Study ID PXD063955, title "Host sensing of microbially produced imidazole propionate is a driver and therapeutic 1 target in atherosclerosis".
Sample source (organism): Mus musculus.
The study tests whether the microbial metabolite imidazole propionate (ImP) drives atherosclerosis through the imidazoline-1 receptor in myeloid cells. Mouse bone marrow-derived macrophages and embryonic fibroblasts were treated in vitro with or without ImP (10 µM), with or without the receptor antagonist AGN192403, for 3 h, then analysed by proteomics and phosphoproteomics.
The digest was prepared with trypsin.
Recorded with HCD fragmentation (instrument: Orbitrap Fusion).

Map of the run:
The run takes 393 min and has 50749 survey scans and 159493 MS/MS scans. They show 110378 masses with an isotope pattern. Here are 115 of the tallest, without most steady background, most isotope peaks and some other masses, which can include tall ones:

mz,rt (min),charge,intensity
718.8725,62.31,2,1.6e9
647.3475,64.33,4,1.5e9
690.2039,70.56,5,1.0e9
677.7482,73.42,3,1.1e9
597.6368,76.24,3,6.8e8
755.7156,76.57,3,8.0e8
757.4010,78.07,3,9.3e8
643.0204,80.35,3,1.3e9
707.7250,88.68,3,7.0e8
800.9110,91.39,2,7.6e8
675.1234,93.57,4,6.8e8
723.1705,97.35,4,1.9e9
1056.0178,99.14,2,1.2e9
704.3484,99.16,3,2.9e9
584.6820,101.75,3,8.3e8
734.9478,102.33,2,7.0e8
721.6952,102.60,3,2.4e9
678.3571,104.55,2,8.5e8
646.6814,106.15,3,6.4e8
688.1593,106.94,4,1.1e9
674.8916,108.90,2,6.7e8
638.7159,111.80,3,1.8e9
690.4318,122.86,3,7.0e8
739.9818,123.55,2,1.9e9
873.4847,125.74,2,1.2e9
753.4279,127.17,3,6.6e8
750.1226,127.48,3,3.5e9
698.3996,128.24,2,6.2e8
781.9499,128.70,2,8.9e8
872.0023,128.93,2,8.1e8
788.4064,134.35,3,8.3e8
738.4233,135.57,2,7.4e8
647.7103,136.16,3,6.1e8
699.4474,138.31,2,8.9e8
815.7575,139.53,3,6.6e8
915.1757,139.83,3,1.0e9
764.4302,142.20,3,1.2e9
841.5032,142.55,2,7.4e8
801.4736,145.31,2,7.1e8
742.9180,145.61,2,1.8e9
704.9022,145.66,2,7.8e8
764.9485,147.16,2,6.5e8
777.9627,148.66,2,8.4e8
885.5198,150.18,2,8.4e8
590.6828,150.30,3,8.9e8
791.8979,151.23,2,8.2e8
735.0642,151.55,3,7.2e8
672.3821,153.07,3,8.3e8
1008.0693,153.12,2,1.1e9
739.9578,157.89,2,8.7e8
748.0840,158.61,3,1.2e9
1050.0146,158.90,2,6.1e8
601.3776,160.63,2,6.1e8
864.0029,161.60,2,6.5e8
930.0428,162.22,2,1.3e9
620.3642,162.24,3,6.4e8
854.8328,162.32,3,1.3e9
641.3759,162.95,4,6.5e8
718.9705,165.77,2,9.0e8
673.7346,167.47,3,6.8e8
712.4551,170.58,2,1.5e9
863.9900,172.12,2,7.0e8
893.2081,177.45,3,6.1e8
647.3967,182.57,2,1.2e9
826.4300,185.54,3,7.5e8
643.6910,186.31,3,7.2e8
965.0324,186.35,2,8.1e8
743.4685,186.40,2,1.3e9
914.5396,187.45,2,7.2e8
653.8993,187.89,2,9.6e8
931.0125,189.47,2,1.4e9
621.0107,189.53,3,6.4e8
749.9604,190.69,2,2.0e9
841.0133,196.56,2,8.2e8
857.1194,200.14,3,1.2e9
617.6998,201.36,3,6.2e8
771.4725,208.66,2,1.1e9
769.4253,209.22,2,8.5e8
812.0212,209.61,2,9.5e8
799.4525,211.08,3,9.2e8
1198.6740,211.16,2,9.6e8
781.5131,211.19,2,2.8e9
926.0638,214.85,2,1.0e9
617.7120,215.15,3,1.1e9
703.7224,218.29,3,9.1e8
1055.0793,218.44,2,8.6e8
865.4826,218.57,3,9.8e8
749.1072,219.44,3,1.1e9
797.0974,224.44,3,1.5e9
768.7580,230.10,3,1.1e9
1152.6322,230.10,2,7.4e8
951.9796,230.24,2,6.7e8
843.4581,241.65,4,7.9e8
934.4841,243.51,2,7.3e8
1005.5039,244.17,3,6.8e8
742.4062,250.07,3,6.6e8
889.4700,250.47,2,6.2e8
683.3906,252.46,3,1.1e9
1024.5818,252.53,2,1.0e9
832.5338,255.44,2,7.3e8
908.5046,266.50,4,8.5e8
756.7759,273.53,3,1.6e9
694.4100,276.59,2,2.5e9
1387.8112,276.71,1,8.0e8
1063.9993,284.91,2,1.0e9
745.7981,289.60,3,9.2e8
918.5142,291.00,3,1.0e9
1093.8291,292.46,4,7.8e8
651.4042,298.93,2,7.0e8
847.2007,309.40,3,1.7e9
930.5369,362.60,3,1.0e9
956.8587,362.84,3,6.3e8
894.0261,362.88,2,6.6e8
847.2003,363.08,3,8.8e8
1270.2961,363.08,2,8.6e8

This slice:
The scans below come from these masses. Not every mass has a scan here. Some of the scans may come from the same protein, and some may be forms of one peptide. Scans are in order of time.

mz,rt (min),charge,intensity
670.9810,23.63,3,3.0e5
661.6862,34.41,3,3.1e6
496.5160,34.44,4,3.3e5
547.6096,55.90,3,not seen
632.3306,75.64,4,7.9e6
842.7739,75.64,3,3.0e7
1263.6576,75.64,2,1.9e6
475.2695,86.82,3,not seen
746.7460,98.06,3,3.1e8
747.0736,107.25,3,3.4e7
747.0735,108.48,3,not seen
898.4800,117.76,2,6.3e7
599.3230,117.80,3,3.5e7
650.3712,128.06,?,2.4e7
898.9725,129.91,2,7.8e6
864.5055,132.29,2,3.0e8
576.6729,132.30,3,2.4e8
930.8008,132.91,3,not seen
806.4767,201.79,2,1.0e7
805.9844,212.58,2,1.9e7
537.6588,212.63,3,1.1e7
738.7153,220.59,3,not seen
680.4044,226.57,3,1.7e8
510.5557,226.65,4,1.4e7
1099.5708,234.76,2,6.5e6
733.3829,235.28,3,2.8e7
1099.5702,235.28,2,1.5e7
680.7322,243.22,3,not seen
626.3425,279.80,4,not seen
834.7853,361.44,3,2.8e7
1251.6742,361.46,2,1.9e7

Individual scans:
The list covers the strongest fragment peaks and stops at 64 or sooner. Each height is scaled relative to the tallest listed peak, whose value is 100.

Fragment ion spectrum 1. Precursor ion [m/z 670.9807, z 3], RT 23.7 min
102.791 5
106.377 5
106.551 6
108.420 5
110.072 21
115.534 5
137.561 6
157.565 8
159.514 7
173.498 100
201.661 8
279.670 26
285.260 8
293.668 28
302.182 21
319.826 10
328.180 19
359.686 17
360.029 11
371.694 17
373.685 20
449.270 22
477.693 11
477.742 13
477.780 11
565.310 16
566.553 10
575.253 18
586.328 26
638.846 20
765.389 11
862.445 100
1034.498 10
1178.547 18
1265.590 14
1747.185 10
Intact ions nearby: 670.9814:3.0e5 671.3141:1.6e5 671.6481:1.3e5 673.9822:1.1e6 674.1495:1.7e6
What each peak is: 862.445 = y7, 293.668 = b3++, 586.328 = b3, 449.270 = b2, 110.072 = immonium H, 373.685 = b4++, 575.253 = b9++, 1178.547 = y11, 565.310 = y4, 1265.590 = y12, 765.389 = y6, 1034.498 = y9
Possible identities:
1) [TMTpro]-GSHC[Carbamidomethyl]SGSGDPAEYNLR (secure, 99%)

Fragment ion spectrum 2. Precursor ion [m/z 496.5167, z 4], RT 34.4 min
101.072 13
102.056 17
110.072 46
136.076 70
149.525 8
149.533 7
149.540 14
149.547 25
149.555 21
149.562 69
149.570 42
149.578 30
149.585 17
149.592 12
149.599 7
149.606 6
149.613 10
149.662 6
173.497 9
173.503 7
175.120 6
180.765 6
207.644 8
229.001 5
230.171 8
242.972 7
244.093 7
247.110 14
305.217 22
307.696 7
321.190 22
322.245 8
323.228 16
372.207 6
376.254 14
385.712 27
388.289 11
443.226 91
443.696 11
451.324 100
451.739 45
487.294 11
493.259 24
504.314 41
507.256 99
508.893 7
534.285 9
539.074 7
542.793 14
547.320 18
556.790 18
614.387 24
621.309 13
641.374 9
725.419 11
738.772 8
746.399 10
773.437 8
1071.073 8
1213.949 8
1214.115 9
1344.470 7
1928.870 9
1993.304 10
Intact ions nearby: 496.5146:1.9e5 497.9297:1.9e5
What each peak is: 451.324 = y1, 507.256 = b6++, 443.226 = b5++, 136.076 = immonium Y, 110.072 = immonium H, 504.314 = b2, 385.712 = b4++, 614.387 = y2, 321.190 = b3++, 305.217 = tag ion, 556.790 = b7++, 102.056 = immonium E, 376.254 = b1, 101.072 = immonium Q, 621.309 = b8++, 725.419 = y3-NH3, 641.374 = b3, 307.696 = y2++, 244.093 = int(DQ)
Possible identities:
1) [TMTpro]-AQHEDQVEQYK[TMTpro] (secure, 99%)

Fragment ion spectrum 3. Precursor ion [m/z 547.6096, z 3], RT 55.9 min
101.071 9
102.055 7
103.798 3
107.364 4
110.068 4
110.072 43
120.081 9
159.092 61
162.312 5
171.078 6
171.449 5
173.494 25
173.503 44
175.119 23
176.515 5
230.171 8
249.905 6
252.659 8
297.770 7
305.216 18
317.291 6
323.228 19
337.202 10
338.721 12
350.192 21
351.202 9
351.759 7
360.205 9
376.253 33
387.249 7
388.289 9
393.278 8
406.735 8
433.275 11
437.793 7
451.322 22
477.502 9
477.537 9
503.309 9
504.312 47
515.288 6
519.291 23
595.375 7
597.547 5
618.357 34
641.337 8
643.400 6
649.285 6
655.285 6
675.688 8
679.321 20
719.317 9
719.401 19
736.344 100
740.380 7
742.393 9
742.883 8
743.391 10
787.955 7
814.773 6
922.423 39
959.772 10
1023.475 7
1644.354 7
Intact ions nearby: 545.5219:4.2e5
What each peak is: 736.344 = y7, 159.092 = immonium W, 504.312 = b2, 922.423 = y8, 618.357 = b3, 376.253 = b1, 175.119 = y1, 519.291 = y5, 679.321 = y6, 719.401 = b4, 305.216 = tag ion, 101.071 = immonium Q, 719.317 = y7-NH3, 1023.475 = y9
Possible identities:
1) [TMTpro]-AQNTWGC[Carbamidomethyl]GSSLR (secure, 99%)

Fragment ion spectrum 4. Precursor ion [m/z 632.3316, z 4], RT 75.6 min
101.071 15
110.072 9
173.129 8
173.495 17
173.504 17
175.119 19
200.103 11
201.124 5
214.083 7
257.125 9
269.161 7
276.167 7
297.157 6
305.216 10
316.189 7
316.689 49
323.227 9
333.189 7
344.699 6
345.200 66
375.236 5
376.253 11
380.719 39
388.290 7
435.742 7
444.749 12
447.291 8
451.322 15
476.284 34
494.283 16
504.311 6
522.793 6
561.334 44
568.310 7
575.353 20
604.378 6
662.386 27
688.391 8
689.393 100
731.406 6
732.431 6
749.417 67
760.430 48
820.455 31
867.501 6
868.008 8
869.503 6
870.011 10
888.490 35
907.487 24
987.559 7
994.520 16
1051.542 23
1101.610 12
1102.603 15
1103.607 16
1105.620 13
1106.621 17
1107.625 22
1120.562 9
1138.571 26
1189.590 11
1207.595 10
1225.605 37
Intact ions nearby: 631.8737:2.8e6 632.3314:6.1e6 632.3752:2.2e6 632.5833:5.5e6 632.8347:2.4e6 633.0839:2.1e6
What each peak is: 689.393 = b6, 749.417 = y7, 760.430 = b7, 561.334 = b4, 1225.605 = y13, 888.490 = b8, 476.284 = y4, 820.455 = y8, 662.386 = y6, 1138.571 = y12, 907.487 = y9, 1051.542 = y11, 575.353 = y5, 175.119 = y1, 994.520 = y10, 101.071 = immonium Q, 1101.610 = b11, 376.253 = b1, 200.103 = int(AQ), 305.216 = tag ion, 1207.595 = y13-H2O, 1120.562 = y12-H2O, 257.125 = int(GAQ), 447.291 = b2, 173.129 = int(SI-CO), 987.559 = b9, 276.167 = y2, 731.406 = y7-H2O, 732.431 = a7, 504.311 = b3, 201.124 = int(SI), 375.236 = y3
Possible identities:
1) [TMTpro]-AAGGAGAQVGGSISSGSSASSVTVTR (secure, 99%)

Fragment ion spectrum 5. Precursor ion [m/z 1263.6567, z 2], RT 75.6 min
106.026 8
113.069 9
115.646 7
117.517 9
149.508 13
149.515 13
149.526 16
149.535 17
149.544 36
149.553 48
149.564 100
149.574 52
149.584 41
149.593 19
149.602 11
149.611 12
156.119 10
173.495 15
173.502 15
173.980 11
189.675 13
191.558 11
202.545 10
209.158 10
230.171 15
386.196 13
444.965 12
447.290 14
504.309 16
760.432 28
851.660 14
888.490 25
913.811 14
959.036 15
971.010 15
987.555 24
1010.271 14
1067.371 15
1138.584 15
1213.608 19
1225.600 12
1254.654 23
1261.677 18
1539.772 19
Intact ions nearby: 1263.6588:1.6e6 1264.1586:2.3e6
The same neutral mass as scan 4, at another charge and at about the same time. The peaks in common include scan 4's b2, b3, b7, b8, b9, y12 and y13.
What each peak is: 760.432 = b7, 888.490 = b8, 987.555 = b9, 1254.654 = prec-H2O++, 1539.772 = y17, 504.309 = b3, 1138.584 = y12, 447.290 = b2, 1225.600 = y13
Possible identities:
1) [TMTpro]-AAGGAGAQVGGSISSGSSASSVTVTR (probable, 90%)

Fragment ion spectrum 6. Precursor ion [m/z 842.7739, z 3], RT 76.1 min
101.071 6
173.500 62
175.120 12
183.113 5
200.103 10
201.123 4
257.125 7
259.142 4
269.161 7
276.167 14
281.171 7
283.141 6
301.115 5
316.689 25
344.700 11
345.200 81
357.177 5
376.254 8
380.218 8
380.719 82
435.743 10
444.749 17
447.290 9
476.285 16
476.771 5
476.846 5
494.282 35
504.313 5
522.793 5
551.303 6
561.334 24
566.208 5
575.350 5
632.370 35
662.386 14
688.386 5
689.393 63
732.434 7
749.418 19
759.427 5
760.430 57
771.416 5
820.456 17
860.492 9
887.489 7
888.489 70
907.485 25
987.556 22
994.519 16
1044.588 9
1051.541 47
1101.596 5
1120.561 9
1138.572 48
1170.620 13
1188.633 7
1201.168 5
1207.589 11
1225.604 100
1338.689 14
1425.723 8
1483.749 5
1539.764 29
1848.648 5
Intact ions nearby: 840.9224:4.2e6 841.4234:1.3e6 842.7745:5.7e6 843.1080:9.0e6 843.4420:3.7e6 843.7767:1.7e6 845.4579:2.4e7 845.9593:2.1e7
The same neutral mass as scan 5, in a different charge state. The peaks in common include scan 5's b2, b3, b7, b8, b9, y12, y13 and y17.
What each peak is: 1225.604 = y13, 888.489 = b8, 689.393 = b6, 760.430 = b7, 1138.572 = y12, 1051.541 = y11, 632.370 = b5, 1539.764 = y17, 907.485 = y9, 561.334 = b4, 987.556 = b9, 749.418 = y7, 820.456 = y8, 476.285 = y4, 994.519 = y10, 662.386 = y6, 1338.689 = y14, 276.167 = y2, 1170.620 = b12-H2O, 175.120 = y1, 1207.589 = y13-H2O, 200.103 = int(AQ), 447.290 = b2, 860.492 = a8, 1044.588 = b10, 1120.561 = y12-H2O, 376.254 = b1, 1425.723 = y15, 257.125 = int(GAQ), 1188.633 = b12, 732.434 = a7, 101.071 = immonium Q, 1101.596 = b11, 504.313 = b3, 183.113 = int(SI-H2O), 575.350 = y5, 201.123 = int(SI), 259.142 = y2-NH3
Possible identities:
1) [TMTpro]-AAGGAGAQVGGSISSGSSASSVTVTR (secure, 99%)

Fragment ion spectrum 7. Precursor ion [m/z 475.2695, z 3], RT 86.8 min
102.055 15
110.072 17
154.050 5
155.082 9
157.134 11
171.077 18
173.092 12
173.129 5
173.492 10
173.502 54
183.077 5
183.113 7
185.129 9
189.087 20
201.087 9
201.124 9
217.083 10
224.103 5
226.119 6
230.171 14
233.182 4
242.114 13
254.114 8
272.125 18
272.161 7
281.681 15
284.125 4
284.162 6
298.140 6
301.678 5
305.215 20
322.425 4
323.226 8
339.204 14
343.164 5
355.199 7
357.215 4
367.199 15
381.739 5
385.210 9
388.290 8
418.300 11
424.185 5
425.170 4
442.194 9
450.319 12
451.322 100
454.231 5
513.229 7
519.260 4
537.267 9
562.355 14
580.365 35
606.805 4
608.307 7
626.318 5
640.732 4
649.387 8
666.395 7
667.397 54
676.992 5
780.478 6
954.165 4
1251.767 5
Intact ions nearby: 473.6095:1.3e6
What each peak is: 451.322 = y1, 667.397 = y3, 580.365 = y2, 189.087 = int(ST), 305.215 = tag ion, 171.077 = int(ST-H2O), 272.125 = b3, 367.199 = b4-H2O, 102.055 = a1, 281.681 = y2-H2O++, 562.355 = y2-H2O, 173.092 = a2, 157.134 = int(AL-CO), 217.083 = int(SE), 185.129 = int(AL), 385.210 = b4, 201.087 = b2, 201.124 = int(LS), 254.114 = b3-H2O, 649.387 = y3-H2O, 272.161 = int(ALS), 183.113 = int(LS-H2O), 780.478 = y4, 626.318 = b7-H2O, 173.129 = int(LS-CO), 454.231 = b5-H2O, 183.077 = b2-H2O, 381.739 = y4-H2O++, 357.215 = a4
Possible identities:
1) EAALSTALSEK[TMTpro] (secure, 99%)

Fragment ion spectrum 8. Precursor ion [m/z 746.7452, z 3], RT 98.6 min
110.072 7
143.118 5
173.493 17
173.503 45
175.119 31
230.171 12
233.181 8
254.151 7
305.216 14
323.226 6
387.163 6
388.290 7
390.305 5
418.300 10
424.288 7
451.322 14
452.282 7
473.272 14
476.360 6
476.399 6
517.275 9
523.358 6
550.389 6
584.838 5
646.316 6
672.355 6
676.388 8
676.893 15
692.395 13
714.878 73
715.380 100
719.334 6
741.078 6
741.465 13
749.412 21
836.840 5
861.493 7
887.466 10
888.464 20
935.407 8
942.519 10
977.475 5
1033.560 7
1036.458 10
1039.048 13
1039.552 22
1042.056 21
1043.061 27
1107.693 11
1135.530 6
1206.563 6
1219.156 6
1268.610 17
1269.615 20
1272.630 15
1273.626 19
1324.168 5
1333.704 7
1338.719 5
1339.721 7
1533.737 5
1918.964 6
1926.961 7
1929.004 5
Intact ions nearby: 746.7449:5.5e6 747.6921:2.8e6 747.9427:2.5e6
What each peak is: 175.119 = y1, 305.216 = tag ion, 1107.693 = b4, 418.300 = b1, 887.466 = y7, 517.275 = y4, 676.388 = b6++, 861.493 = b9++, 387.163 = y3-NH3, 646.316 = y5, 741.078 = prec-NH3+++, 390.305 = a1
Possible identities:
1) [TMTpro]-LQEK[TMTpro]EDLQELNDR (probable, 90%)

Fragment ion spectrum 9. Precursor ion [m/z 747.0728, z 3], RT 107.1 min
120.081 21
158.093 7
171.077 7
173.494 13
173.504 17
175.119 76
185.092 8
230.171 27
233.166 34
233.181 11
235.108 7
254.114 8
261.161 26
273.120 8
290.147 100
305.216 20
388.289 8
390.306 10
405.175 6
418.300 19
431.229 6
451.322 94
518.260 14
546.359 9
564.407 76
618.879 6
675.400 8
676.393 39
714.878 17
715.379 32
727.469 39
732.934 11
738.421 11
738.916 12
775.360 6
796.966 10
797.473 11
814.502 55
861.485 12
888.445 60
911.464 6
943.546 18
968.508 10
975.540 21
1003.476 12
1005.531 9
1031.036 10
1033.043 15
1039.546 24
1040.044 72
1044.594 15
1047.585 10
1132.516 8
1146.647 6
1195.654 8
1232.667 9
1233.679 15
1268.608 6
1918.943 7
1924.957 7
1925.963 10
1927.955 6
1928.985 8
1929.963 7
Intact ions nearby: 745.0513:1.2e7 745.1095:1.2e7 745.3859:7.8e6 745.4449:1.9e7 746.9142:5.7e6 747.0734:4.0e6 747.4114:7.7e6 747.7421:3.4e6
Relative to scan 8, this peptide measures about 0.98 Da heavier. Shared peaks include that scan's b1, b6++, b9++ and y1. Moved by the same mass: that scan's y4 to 518.260, y7 to 888.445.
What each peak is: 290.147 = y2, 175.119 = y1, 888.445 = y7, 676.393 = b6++, 975.540 = b11++, 305.216 = tag ion, 418.300 = b1, 518.260 = y4, 1003.476 = y8, 861.485 = b9++, 797.473 = b8++ 13C, 732.934 = b7++, 796.966 = b8++, 390.306 = a1, 546.359 = b2, 1132.516 = y9, 273.120 = y2-NH3, 675.400 = b3, 158.093 = y1-NH3, 405.175 = y3, 911.464 = y12++, 618.879 = b5++, 775.360 = y6
Possible identities:
1) [TMTpro]-LQEK[TMTpro]EDLQELN[Deamidated]DR (secure, 99%)

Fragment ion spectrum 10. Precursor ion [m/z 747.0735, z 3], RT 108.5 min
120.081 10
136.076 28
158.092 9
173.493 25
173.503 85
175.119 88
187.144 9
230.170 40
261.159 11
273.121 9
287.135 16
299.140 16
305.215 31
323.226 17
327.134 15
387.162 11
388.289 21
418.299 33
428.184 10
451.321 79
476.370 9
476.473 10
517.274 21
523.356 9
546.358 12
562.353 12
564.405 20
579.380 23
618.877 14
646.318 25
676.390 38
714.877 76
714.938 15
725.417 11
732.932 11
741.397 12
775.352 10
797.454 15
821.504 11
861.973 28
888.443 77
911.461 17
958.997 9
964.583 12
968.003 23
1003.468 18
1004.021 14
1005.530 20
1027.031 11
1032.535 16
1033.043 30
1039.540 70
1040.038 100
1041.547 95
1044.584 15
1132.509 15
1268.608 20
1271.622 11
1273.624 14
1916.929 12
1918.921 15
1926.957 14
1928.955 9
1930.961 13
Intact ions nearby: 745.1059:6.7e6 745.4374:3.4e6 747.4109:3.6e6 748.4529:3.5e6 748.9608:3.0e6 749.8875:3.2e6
The same precursor as scan 9. A modification may sit on another residue here, which would move the fragments between the two sites. Shared peaks include that scan's b6++, b7++, y1, y6, y7, y8, y9 and y12++.
What each peak is: 175.119 = y1, 888.443 = y7, 676.390 = b6++, 418.299 = b1, 305.215 = tag ion, 1033.043 = b12++, 861.973 = b9++, 646.318 = y5, 517.274 = y4, 1003.468 = y8, 911.461 = y12++, 797.454 = b8++, 1132.509 = y9, 618.877 = b5++, 741.397 = prec-NH3+++, 546.358 = b2, 387.162 = y3-NH3, 732.932 = b7++, 775.352 = y6, 273.121 = y2-NH3, 158.092 = y1-NH3
Possible identities:
1) [TMTpro]-LQEK[TMTpro]EDLQ[Deamidated]ELNDR (secure, 99%)

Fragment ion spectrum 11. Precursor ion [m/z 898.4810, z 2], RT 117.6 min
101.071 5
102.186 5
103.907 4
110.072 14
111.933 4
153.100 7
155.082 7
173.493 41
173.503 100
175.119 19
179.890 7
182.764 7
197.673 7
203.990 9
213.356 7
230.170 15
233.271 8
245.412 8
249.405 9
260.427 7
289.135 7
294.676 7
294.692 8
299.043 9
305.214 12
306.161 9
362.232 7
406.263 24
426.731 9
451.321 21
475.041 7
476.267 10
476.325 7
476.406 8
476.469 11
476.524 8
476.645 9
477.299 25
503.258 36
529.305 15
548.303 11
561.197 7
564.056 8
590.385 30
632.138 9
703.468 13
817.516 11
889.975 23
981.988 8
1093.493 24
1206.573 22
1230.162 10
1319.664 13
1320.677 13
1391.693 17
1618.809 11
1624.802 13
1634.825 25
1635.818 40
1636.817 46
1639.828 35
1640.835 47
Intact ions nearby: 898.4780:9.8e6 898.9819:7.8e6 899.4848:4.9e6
What each peak is: 590.385 = b3, 477.299 = b2, 1093.493 = y10, 406.263 = b1, 889.975 = prec-NH3++, 1206.573 = y11, 175.119 = y1, 1320.677 = y12 13C, 703.468 = b4, 1319.664 = y12, 305.214 = tag ion, 817.516 = b5, 476.267 = y4, 306.161 = y2, 289.135 = y2-NH3
Possible identities:
1) [TMTpro]-TALINSTGEEVAMR (secure, 99%)

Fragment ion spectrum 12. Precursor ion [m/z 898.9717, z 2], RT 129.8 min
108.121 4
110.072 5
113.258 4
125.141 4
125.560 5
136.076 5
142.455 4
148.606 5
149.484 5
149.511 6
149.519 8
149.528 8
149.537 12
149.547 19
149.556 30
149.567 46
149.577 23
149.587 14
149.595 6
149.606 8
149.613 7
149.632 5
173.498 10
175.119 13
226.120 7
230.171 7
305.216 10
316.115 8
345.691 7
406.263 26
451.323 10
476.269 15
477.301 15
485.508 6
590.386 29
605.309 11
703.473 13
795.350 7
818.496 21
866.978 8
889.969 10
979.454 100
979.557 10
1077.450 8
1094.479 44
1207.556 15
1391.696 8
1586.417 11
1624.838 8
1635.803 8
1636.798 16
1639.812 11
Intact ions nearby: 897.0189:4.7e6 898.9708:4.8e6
Compared with scan 11, this peptide measures about 0.98 Da heavier. Recurring here: scan 11's b1, b2, b3, b4, y1 and y4. Shifted by that mass: scan 11's b5 to 818.496, y10 to 1094.479, y11 to 1207.556.
What each peak is: 979.454 = y9, 1094.479 = y10, 590.386 = b3, 406.263 = b1, 818.496 = b5, 476.269 = y4, 477.301 = b2, 1207.556 = y11, 703.473 = b4, 175.119 = y1, 605.309 = y5, 889.969 = prec-H2O++, 305.216 = tag ion, 1077.450 = y10-NH3, 1391.696 = y13, 316.115 = int(GEE)
Possible identities:
1) [TMTpro]-TALIN[Deamidated]STGEEVAMR (secure, 99%)

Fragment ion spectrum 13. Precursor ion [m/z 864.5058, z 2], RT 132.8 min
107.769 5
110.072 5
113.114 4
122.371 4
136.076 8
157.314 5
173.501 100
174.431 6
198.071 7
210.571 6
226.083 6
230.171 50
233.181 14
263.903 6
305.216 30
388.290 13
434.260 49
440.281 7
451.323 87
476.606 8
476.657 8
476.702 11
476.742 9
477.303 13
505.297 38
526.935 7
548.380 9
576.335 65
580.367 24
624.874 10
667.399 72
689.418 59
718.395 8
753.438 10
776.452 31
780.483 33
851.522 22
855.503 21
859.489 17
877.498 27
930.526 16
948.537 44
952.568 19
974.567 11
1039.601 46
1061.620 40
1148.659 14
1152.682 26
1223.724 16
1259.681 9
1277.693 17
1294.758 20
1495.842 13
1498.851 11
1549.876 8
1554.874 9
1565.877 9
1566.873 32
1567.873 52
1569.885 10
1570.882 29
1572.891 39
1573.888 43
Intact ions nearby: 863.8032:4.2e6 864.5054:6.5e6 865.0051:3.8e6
Relative to scan 7, the neutral mass is about 304.21 Da heavier. Shared peaks include that scan's y1, y2, y3 and y4. Moved by the same mass: that scan's b2 to 505.297, b3 to 576.335, b4 to 689.418.
What each peak is: 451.323 = y1, 667.399 = y3, 576.335 = b3, 689.418 = b4, 434.260 = b1, 1039.601 = y7, 948.537 = b7, 1061.620 = b8, 505.297 = b2, 780.483 = y4, 776.452 = b5, 305.216 = tag ion, 877.498 = b6, 1152.682 = y8, 580.367 = y2, 851.522 = y5, 855.503 = prec-H2O++, 1294.758 = y10, 952.568 = y6, 859.489 = b6-H2O, 1277.693 = b10, 930.526 = b7-H2O, 1223.724 = y9, 1148.659 = b9, 477.303 = a2, 1259.681 = b10-H2O
Possible identities:
1) [TMTpro]-EAALSTALSEK[TMTpro] (secure, 99%)

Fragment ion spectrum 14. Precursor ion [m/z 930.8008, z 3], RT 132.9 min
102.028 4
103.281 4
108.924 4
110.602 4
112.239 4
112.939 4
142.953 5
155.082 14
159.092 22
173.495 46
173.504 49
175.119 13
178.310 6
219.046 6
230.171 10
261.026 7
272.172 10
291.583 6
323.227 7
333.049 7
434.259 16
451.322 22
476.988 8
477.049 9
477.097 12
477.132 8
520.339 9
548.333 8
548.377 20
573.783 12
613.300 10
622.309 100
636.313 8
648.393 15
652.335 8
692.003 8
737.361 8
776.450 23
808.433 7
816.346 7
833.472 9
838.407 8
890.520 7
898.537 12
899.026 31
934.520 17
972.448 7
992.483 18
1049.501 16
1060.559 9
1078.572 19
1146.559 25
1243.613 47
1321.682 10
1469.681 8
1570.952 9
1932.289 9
What each peak is: 622.309 = y12++, 1243.613 = y12, 1146.559 = y11, 776.450 = b4, 159.092 = immonium W, 1078.572 = b8, 992.483 = y9, 934.520 = b6, 1049.501 = y10, 434.259 = b1, 648.393 = b3, 155.082 = int(GP), 175.119 = y1, 573.783 = y11++, 613.300 = y12-H2O++, 1321.682 = b10, 272.172 = y2, 1060.559 = b8-H2O, 833.472 = b5, 838.407 = y7, 636.313 = y5, 737.361 = y6
Possible identities:
1) [TMTpro]-ETIQGTGSWGPEPPGPGTTYSNPR (probable, 90%)

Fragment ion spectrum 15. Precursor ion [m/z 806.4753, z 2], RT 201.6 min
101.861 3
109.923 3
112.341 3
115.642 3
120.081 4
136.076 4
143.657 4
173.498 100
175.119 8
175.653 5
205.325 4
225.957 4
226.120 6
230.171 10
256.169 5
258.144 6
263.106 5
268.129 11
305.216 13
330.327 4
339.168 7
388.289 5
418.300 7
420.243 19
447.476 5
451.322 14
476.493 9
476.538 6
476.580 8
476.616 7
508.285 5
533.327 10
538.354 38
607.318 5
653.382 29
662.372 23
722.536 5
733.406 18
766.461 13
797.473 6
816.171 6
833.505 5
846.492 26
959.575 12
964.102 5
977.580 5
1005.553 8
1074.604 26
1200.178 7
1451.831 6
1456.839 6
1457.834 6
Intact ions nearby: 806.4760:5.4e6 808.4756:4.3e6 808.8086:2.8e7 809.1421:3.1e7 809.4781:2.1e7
What each peak is: 538.354 = y2, 653.382 = y3, 846.492 = b5, 1074.604 = b7, 662.372 = b3, 420.243 = b1, 733.406 = b4, 451.322 = y1, 305.216 = tag ion, 766.461 = y4, 959.575 = b6, 533.327 = b2, 797.473 = prec-H2O++
Possible identities:
1) [TMTpro]-DLEALLN[Deamidated]SK[TMTpro] (secure, 99%)

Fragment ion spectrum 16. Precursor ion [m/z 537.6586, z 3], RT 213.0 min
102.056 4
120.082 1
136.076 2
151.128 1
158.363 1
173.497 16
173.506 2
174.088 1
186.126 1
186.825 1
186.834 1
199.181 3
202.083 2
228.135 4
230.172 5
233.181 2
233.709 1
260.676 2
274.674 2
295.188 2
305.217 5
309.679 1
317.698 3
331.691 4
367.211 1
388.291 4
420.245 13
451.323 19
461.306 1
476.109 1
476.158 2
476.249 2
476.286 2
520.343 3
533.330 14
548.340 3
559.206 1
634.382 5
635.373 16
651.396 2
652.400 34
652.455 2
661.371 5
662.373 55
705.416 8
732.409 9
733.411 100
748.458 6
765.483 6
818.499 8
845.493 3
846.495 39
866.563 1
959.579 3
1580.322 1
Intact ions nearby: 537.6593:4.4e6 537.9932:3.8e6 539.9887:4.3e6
Relative to scan 15, the neutral mass is about 0.98 Da lighter. The peaks in common include that scan's b1, b2, b3, b4, b5, b6 and y1. Shifted by that mass: scan 15's y3 to 652.400, y4 to 765.483.
What each peak is: 733.411 = b4, 662.373 = b3, 846.495 = b5, 652.400 = y3, 451.323 = y1, 635.373 = y3-NH3, 533.330 = b2, 420.245 = b1, 818.499 = a5, 705.416 = a4, 765.483 = y4, 748.458 = y4-NH3, 634.382 = a3, 305.217 = tag ion, 228.135 = int(LN), 102.056 = immonium E, 317.698 = y3-H2O++, 959.579 = b6, 520.343 = y2-H2O, 202.083 = int(NS), 260.676 = y2-H2O++, 174.088 = int(NS-CO)
Possible identities:
1) [TMTpro]-DLEALLNSK[TMTpro] (secure, 99%)

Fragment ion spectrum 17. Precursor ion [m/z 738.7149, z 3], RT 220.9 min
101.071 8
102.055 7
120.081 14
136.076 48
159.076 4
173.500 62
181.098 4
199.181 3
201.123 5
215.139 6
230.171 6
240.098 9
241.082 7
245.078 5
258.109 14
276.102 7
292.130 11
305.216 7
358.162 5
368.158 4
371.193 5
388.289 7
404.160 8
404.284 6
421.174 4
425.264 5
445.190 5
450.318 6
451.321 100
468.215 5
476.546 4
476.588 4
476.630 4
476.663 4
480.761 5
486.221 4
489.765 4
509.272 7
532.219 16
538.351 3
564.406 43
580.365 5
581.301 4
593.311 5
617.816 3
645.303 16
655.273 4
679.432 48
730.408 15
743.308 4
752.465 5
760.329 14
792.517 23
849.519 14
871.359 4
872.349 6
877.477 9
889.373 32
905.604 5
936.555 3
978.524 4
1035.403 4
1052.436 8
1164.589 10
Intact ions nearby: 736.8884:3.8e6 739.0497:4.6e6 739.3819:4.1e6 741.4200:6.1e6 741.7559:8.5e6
What each peak is: 451.321 = y1, 136.076 = immonium Y, 679.432 = y3, 564.406 = y2, 889.373 = b7, 792.517 = y4, 645.303 = b5, 532.219 = b4, 258.109 = int(QE), 760.329 = b6, 292.130 = int(YQ), 240.098 = int(QE-H2O), 1052.436 = b8, 404.160 = b3, 101.071 = immonium Q, 305.216 = tag ion, 276.102 = b2, 102.055 = immonium E, 872.349 = b7-NH3, 905.604 = y5, 371.193 = int(QEL), 245.078 = int(DE), 358.162 = int(LDE), 871.359 = b7-H2O, 421.174 = int(EYQ), 1035.403 = b8-NH3, 743.308 = b6-NH3, 486.221 = int(QLDE)
Possible identities:
1) M[Oxidation]QQQLDEYQELLDIK[TMTpro] (secure, 99%)

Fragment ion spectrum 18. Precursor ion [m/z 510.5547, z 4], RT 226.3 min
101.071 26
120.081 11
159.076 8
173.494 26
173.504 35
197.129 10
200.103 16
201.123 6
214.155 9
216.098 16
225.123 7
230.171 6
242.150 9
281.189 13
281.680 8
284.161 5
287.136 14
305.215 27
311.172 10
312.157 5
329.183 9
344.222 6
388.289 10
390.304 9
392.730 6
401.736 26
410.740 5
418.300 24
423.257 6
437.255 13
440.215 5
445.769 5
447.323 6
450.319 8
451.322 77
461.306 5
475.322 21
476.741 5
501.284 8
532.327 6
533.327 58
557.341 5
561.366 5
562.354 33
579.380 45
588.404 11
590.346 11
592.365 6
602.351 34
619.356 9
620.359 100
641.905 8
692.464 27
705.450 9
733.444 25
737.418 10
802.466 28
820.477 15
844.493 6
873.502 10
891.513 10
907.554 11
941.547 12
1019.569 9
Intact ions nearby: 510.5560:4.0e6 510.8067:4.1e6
What each peak is: 620.359 = b3, 451.322 = y1, 533.327 = b2, 579.380 = y2, 602.351 = b3-H2O, 562.354 = y2-NH3, 802.466 = b5-H2O, 692.464 = y3, 305.215 = tag ion, 101.071 = immonium Q, 733.444 = b4, 418.300 = b1, 216.098 = int(SQ), 200.103 = int(AQ), 820.477 = b5, 287.136 = int(SAQ), 907.554 = y5, 891.513 = b6, 873.502 = b6-H2O, 311.172 = int(QLS-H2O), 329.183 = int(QLS), 242.150 = int(QL), 390.304 = a1, 1019.569 = b7, 705.450 = a4, 214.155 = int(QL-CO), 281.680 = y2-NH3++, 159.076 = int(SA), 592.365 = a3, 201.123 = int(SL), 561.366 = y2-H2O, 445.769 = y5-NH3++
Possible identities:
1) [TMTpro]-IDSLSAQLSQLQK[TMTpro] (secure, 99%)

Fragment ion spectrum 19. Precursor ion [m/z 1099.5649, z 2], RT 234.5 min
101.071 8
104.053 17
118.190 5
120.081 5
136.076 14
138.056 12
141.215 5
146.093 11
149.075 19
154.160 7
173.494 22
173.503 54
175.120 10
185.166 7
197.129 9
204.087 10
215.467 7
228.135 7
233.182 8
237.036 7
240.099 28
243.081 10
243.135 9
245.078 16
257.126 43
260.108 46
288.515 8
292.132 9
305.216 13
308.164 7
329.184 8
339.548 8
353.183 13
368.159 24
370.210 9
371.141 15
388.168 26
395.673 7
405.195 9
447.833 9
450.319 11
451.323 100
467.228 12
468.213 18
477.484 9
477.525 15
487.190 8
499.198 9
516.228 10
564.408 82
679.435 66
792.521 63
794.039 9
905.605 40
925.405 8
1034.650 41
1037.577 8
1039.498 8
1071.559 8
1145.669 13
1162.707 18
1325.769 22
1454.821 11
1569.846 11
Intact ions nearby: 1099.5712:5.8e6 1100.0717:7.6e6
Compared with scan 17, this peptide measures about 16.01 Da lighter. The peaks in common include that scan's y1, y2, y3, y4 and y5.
What each peak is: 451.323 = y1, 564.408 = y2, 679.435 = y3, 792.521 = y4, 260.108 = b2, 257.126 = int(QQ), 1034.650 = y6, 905.605 = y5, 388.168 = b3, 1325.769 = y8, 1162.707 = y7, 104.053 = immonium M, 245.078 = int(DE), 371.141 = b3-NH3, 136.076 = immonium Y, 305.216 = tag ion, 1454.821 = y9, 1569.846 = y10, 516.228 = b4, 243.081 = b2-NH3, 370.210 = int(QQL), 243.135 = int(EL), 499.198 = b4-NH3, 292.132 = int(YQ), 101.071 = immonium Q
Possible identities:
1) MQQQLDEYQELLDIK[TMTpro] (secure, 99%)

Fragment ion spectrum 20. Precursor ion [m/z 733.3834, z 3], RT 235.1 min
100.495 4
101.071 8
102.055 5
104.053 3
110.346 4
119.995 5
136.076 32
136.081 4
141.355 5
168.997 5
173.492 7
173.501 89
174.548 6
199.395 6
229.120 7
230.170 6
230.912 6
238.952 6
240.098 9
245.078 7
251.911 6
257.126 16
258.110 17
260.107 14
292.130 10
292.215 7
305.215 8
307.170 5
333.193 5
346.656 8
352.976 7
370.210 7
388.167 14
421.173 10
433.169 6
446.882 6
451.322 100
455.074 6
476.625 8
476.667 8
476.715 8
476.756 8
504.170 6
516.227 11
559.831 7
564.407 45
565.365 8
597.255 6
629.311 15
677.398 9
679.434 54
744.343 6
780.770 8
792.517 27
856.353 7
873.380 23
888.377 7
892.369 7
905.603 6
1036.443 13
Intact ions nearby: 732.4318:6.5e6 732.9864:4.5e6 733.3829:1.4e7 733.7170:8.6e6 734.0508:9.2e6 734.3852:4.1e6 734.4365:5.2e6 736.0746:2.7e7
The same neutral mass as scan 19, at another charge. The peaks in common include scan 19's b2, b3, b4, y1, y2, y3, y4 and y5.
What each peak is: 451.322 = y1, 679.434 = y3, 564.407 = y2, 136.076 = immonium Y, 792.517 = y4, 873.380 = b7, 258.110 = int(QE), 257.126 = int(QQ), 629.311 = b5, 388.167 = b3, 260.107 = b2, 1036.443 = b8, 516.227 = b4, 292.130 = int(YQ), 421.173 = int(EYQ), 240.098 = int(QE-H2O), 305.215 = tag ion, 101.071 = immonium Q, 856.353 = b7-NH3, 245.078 = int(DE), 229.120 = int(LD), 370.210 = int(QQL), 905.603 = y5, 744.343 = b6, 102.055 = immonium E, 104.053 = immonium M
Possible identities:
1) MQQQLDEYQELLDIK[TMTpro] (secure, 99%)

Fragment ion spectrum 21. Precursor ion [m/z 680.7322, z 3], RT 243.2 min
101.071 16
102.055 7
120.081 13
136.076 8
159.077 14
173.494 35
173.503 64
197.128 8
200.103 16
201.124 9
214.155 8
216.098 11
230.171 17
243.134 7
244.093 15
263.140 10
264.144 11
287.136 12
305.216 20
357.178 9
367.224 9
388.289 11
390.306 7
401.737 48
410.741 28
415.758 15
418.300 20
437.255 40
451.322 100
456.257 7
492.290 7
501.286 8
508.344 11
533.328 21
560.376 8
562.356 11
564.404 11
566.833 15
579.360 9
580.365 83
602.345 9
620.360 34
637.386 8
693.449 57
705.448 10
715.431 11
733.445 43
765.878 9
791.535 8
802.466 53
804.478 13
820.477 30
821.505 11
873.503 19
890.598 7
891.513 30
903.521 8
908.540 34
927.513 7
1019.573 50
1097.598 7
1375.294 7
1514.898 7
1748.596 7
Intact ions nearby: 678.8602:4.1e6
Relative to scan 18, the neutral mass is about 0.99 Da heavier. Recurring here: scan 18's b1, b2, b3, b4, b5, b6, b7 and y1. Moved by the same mass: scan 18's y2 to 580.365, y3 to 693.449, y5 to 908.540.
What each peak is: 451.322 = y1, 580.365 = y2, 693.449 = y3, 802.466 = b5-H2O, 1019.573 = b7, 733.445 = b4, 908.540 = y5, 620.360 = b3, 891.513 = b6, 820.477 = b5, 533.328 = b2, 305.216 = tag ion, 418.300 = b1, 873.503 = b6-H2O, 200.103 = int(AQ), 101.071 = immonium Q, 566.833 = y7-NH3++, 159.077 = int(SA), 804.478 = y4-NH3, 287.136 = int(SAQ), 715.431 = b4-H2O, 216.098 = int(SQ), 562.356 = y2-H2O, 821.505 = y4, 705.448 = a4, 602.345 = b3-H2O, 201.124 = int(SL), 390.306 = a1, 243.134 = int(LQ[Deamidated])
Possible identities:
1) [TMTpro]-IDSLSAQLSQLQ[Deamidated]K[TMTpro] (secure, 99%)

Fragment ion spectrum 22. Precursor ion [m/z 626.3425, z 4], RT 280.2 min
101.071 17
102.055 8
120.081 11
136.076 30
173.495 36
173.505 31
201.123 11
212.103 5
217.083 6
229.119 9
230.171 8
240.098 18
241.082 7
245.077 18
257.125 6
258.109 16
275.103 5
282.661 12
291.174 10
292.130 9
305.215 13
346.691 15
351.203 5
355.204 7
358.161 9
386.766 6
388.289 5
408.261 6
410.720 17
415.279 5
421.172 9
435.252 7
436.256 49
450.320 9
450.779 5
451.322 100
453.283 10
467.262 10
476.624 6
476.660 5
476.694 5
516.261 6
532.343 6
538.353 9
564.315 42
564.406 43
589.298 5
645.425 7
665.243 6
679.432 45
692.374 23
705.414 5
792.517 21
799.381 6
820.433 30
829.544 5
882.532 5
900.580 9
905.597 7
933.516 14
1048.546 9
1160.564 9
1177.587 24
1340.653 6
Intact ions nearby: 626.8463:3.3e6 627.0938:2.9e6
Against scan 20, the neutral mass is about 304.21 Da heavier. The peaks in common include that scan's y1, y2, y3, y4 and y5. Moved by the same mass: that scan's b2 to 564.315, b3 to 692.374, b4 to 820.433, b5 to 933.516, b6 to 1048.546.
What each peak is: 451.322 = y1, 436.256 = b1, 679.432 = y3, 564.406 = y2, 564.315 = b2, 136.076 = immonium Y, 820.433 = b4, 1177.587 = b7, 692.374 = b3, 792.517 = y4, 245.077 = int(DE), 240.098 = int(QE-H2O), 101.071 = immonium Q, 258.109 = int(QE), 933.516 = b5, 305.215 = tag ion, 201.123 = int(LD-CO), 358.161 = int(LDE), 229.119 = int(LD), 421.172 = int(EYQ), 1048.546 = b6, 1160.564 = b7-NH3, 292.130 = int(YQ), 102.055 = immonium E, 905.597 = y5, 1340.653 = b8, 217.083 = int(DE-CO), 408.261 = a1, 257.125 = int(QQ)
Possible identities:
1) [TMTpro]-MQQQLDEYQELLDIK[TMTpro] (secure, 99%)

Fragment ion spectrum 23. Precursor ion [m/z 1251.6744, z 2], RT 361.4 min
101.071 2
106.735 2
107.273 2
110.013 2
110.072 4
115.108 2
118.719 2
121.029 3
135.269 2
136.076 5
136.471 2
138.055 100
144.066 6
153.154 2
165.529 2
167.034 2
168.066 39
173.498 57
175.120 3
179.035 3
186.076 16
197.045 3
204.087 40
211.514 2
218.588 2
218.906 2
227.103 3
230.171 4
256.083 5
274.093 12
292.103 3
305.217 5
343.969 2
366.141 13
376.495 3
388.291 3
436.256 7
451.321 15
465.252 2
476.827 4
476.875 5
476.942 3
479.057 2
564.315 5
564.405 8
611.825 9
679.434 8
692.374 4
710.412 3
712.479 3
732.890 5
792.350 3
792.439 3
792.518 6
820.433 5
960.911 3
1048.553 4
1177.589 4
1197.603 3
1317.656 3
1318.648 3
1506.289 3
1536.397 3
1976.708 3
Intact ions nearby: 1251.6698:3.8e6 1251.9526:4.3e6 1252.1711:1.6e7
Same neutral mass as scan 22, at another charge, but 81 min later. The peaks in common include that scan's b3, b4, b6, b7, y1, y2, y3 and y4.
What each peak is: 451.321 = y1, 564.405 = y2, 679.434 = y3, 436.256 = b1, 792.518 = y4, 564.315 = b2, 136.076 = immonium Y, 820.433 = b4, 305.217 = tag ion, 692.374 = b3, 1048.553 = b6, 1177.589 = b7, 792.439 = a4, 101.071 = immonium Q
Possible identities:
1) [TMTpro]-MQQQLDEYQELLDIK[TMTpro] (probable, 90%)

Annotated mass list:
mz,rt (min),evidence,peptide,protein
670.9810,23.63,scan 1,[TMTpro]-GSHC[Carbamidomethyl]SGSGDPAEYNLR,Lmna
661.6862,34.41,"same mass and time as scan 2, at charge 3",[TMTpro]-AQHEDQVEQYK[TMTpro],Lmna
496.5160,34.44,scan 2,[TMTpro]-AQHEDQVEQYK[TMTpro],Lmna
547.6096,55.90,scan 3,[TMTpro]-AQNTWGC[Carbamidomethyl]GSSLR,Lmna
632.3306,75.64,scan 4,[TMTpro]-AAGGAGAQVGGSISSGSSASSVTVTR,Lmna
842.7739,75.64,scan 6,[TMTpro]-AAGGAGAQVGGSISSGSSASSVTVTR,Lmna
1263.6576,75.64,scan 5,[TMTpro]-AAGGAGAQVGGSISSGSSASSVTVTR,Lmna
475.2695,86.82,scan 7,EAALSTALSEK[TMTpro],Lmna
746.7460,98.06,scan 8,[TMTpro]-LQEK[TMTpro]EDLQELNDR,Lmna
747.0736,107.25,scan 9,[TMTpro]-LQEK[TMTpro]EDLQELN[Deamidated]DR,Lmna
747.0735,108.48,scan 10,[TMTpro]-LQEK[TMTpro]EDLQ[Deamidated]ELNDR,Lmna
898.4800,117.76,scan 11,[TMTpro]-TALINSTGEEVAMR,Lmna
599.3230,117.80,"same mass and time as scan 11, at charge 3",[TMTpro]-TALINSTGEEVAMR,Lmna
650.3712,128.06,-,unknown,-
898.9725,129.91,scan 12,[TMTpro]-TALIN[Deamidated]STGEEVAMR,Lmna
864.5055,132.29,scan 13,[TMTpro]-EAALSTALSEK[TMTpro],Lmna
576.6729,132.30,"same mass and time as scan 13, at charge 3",[TMTpro]-EAALSTALSEK[TMTpro],Lmna
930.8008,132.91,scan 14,[TMTpro]-ETIQGTGSWGPEPPGPGTTYSNPR,Senp3
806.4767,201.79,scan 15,[TMTpro]-DLEALLN[Deamidated]SK[TMTpro],Lmna
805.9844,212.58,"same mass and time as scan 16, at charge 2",[TMTpro]-DLEALLNSK[TMTpro],Lmna
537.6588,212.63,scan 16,[TMTpro]-DLEALLNSK[TMTpro],Lmna
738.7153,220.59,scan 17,M[Oxidation]QQQLDEYQELLDIK[TMTpro],Lmna
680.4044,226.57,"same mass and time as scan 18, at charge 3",[TMTpro]-IDSLSAQLSQLQK[TMTpro],Lmna
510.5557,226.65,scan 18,[TMTpro]-IDSLSAQLSQLQK[TMTpro],Lmna
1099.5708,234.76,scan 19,MQQQLDEYQELLDIK[TMTpro],Lmna
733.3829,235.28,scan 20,MQQQLDEYQELLDIK[TMTpro],Lmna
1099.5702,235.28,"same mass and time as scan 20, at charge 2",MQQQLDEYQELLDIK[TMTpro],Lmna
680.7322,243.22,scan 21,[TMTpro]-IDSLSAQLSQLQ[Deamidated]K[TMTpro],Lmna
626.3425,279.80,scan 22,[TMTpro]-MQQQLDEYQELLDIK[TMTpro],Lmna
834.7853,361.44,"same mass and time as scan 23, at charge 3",[TMTpro]-MQQQLDEYQELLDIK[TMTpro],Lmna
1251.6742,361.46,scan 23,[TMTpro]-MQQQLDEYQELLDIK[TMTpro],Lmna

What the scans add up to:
- Scans 1, 2, 3, 4, 5, 6, 7, 8, 9, 10, 11, 12, 13, 15, 16, 17, 18, 19, 20, 21, 22 and 23: 10 peptides of Prelamin-A/C (Lmna, P48678). These scans cover residues 29-41, 136-155, 250-260, 299-311, 352-366, 516-541, 569-584 and 600-625 of its 665 residues.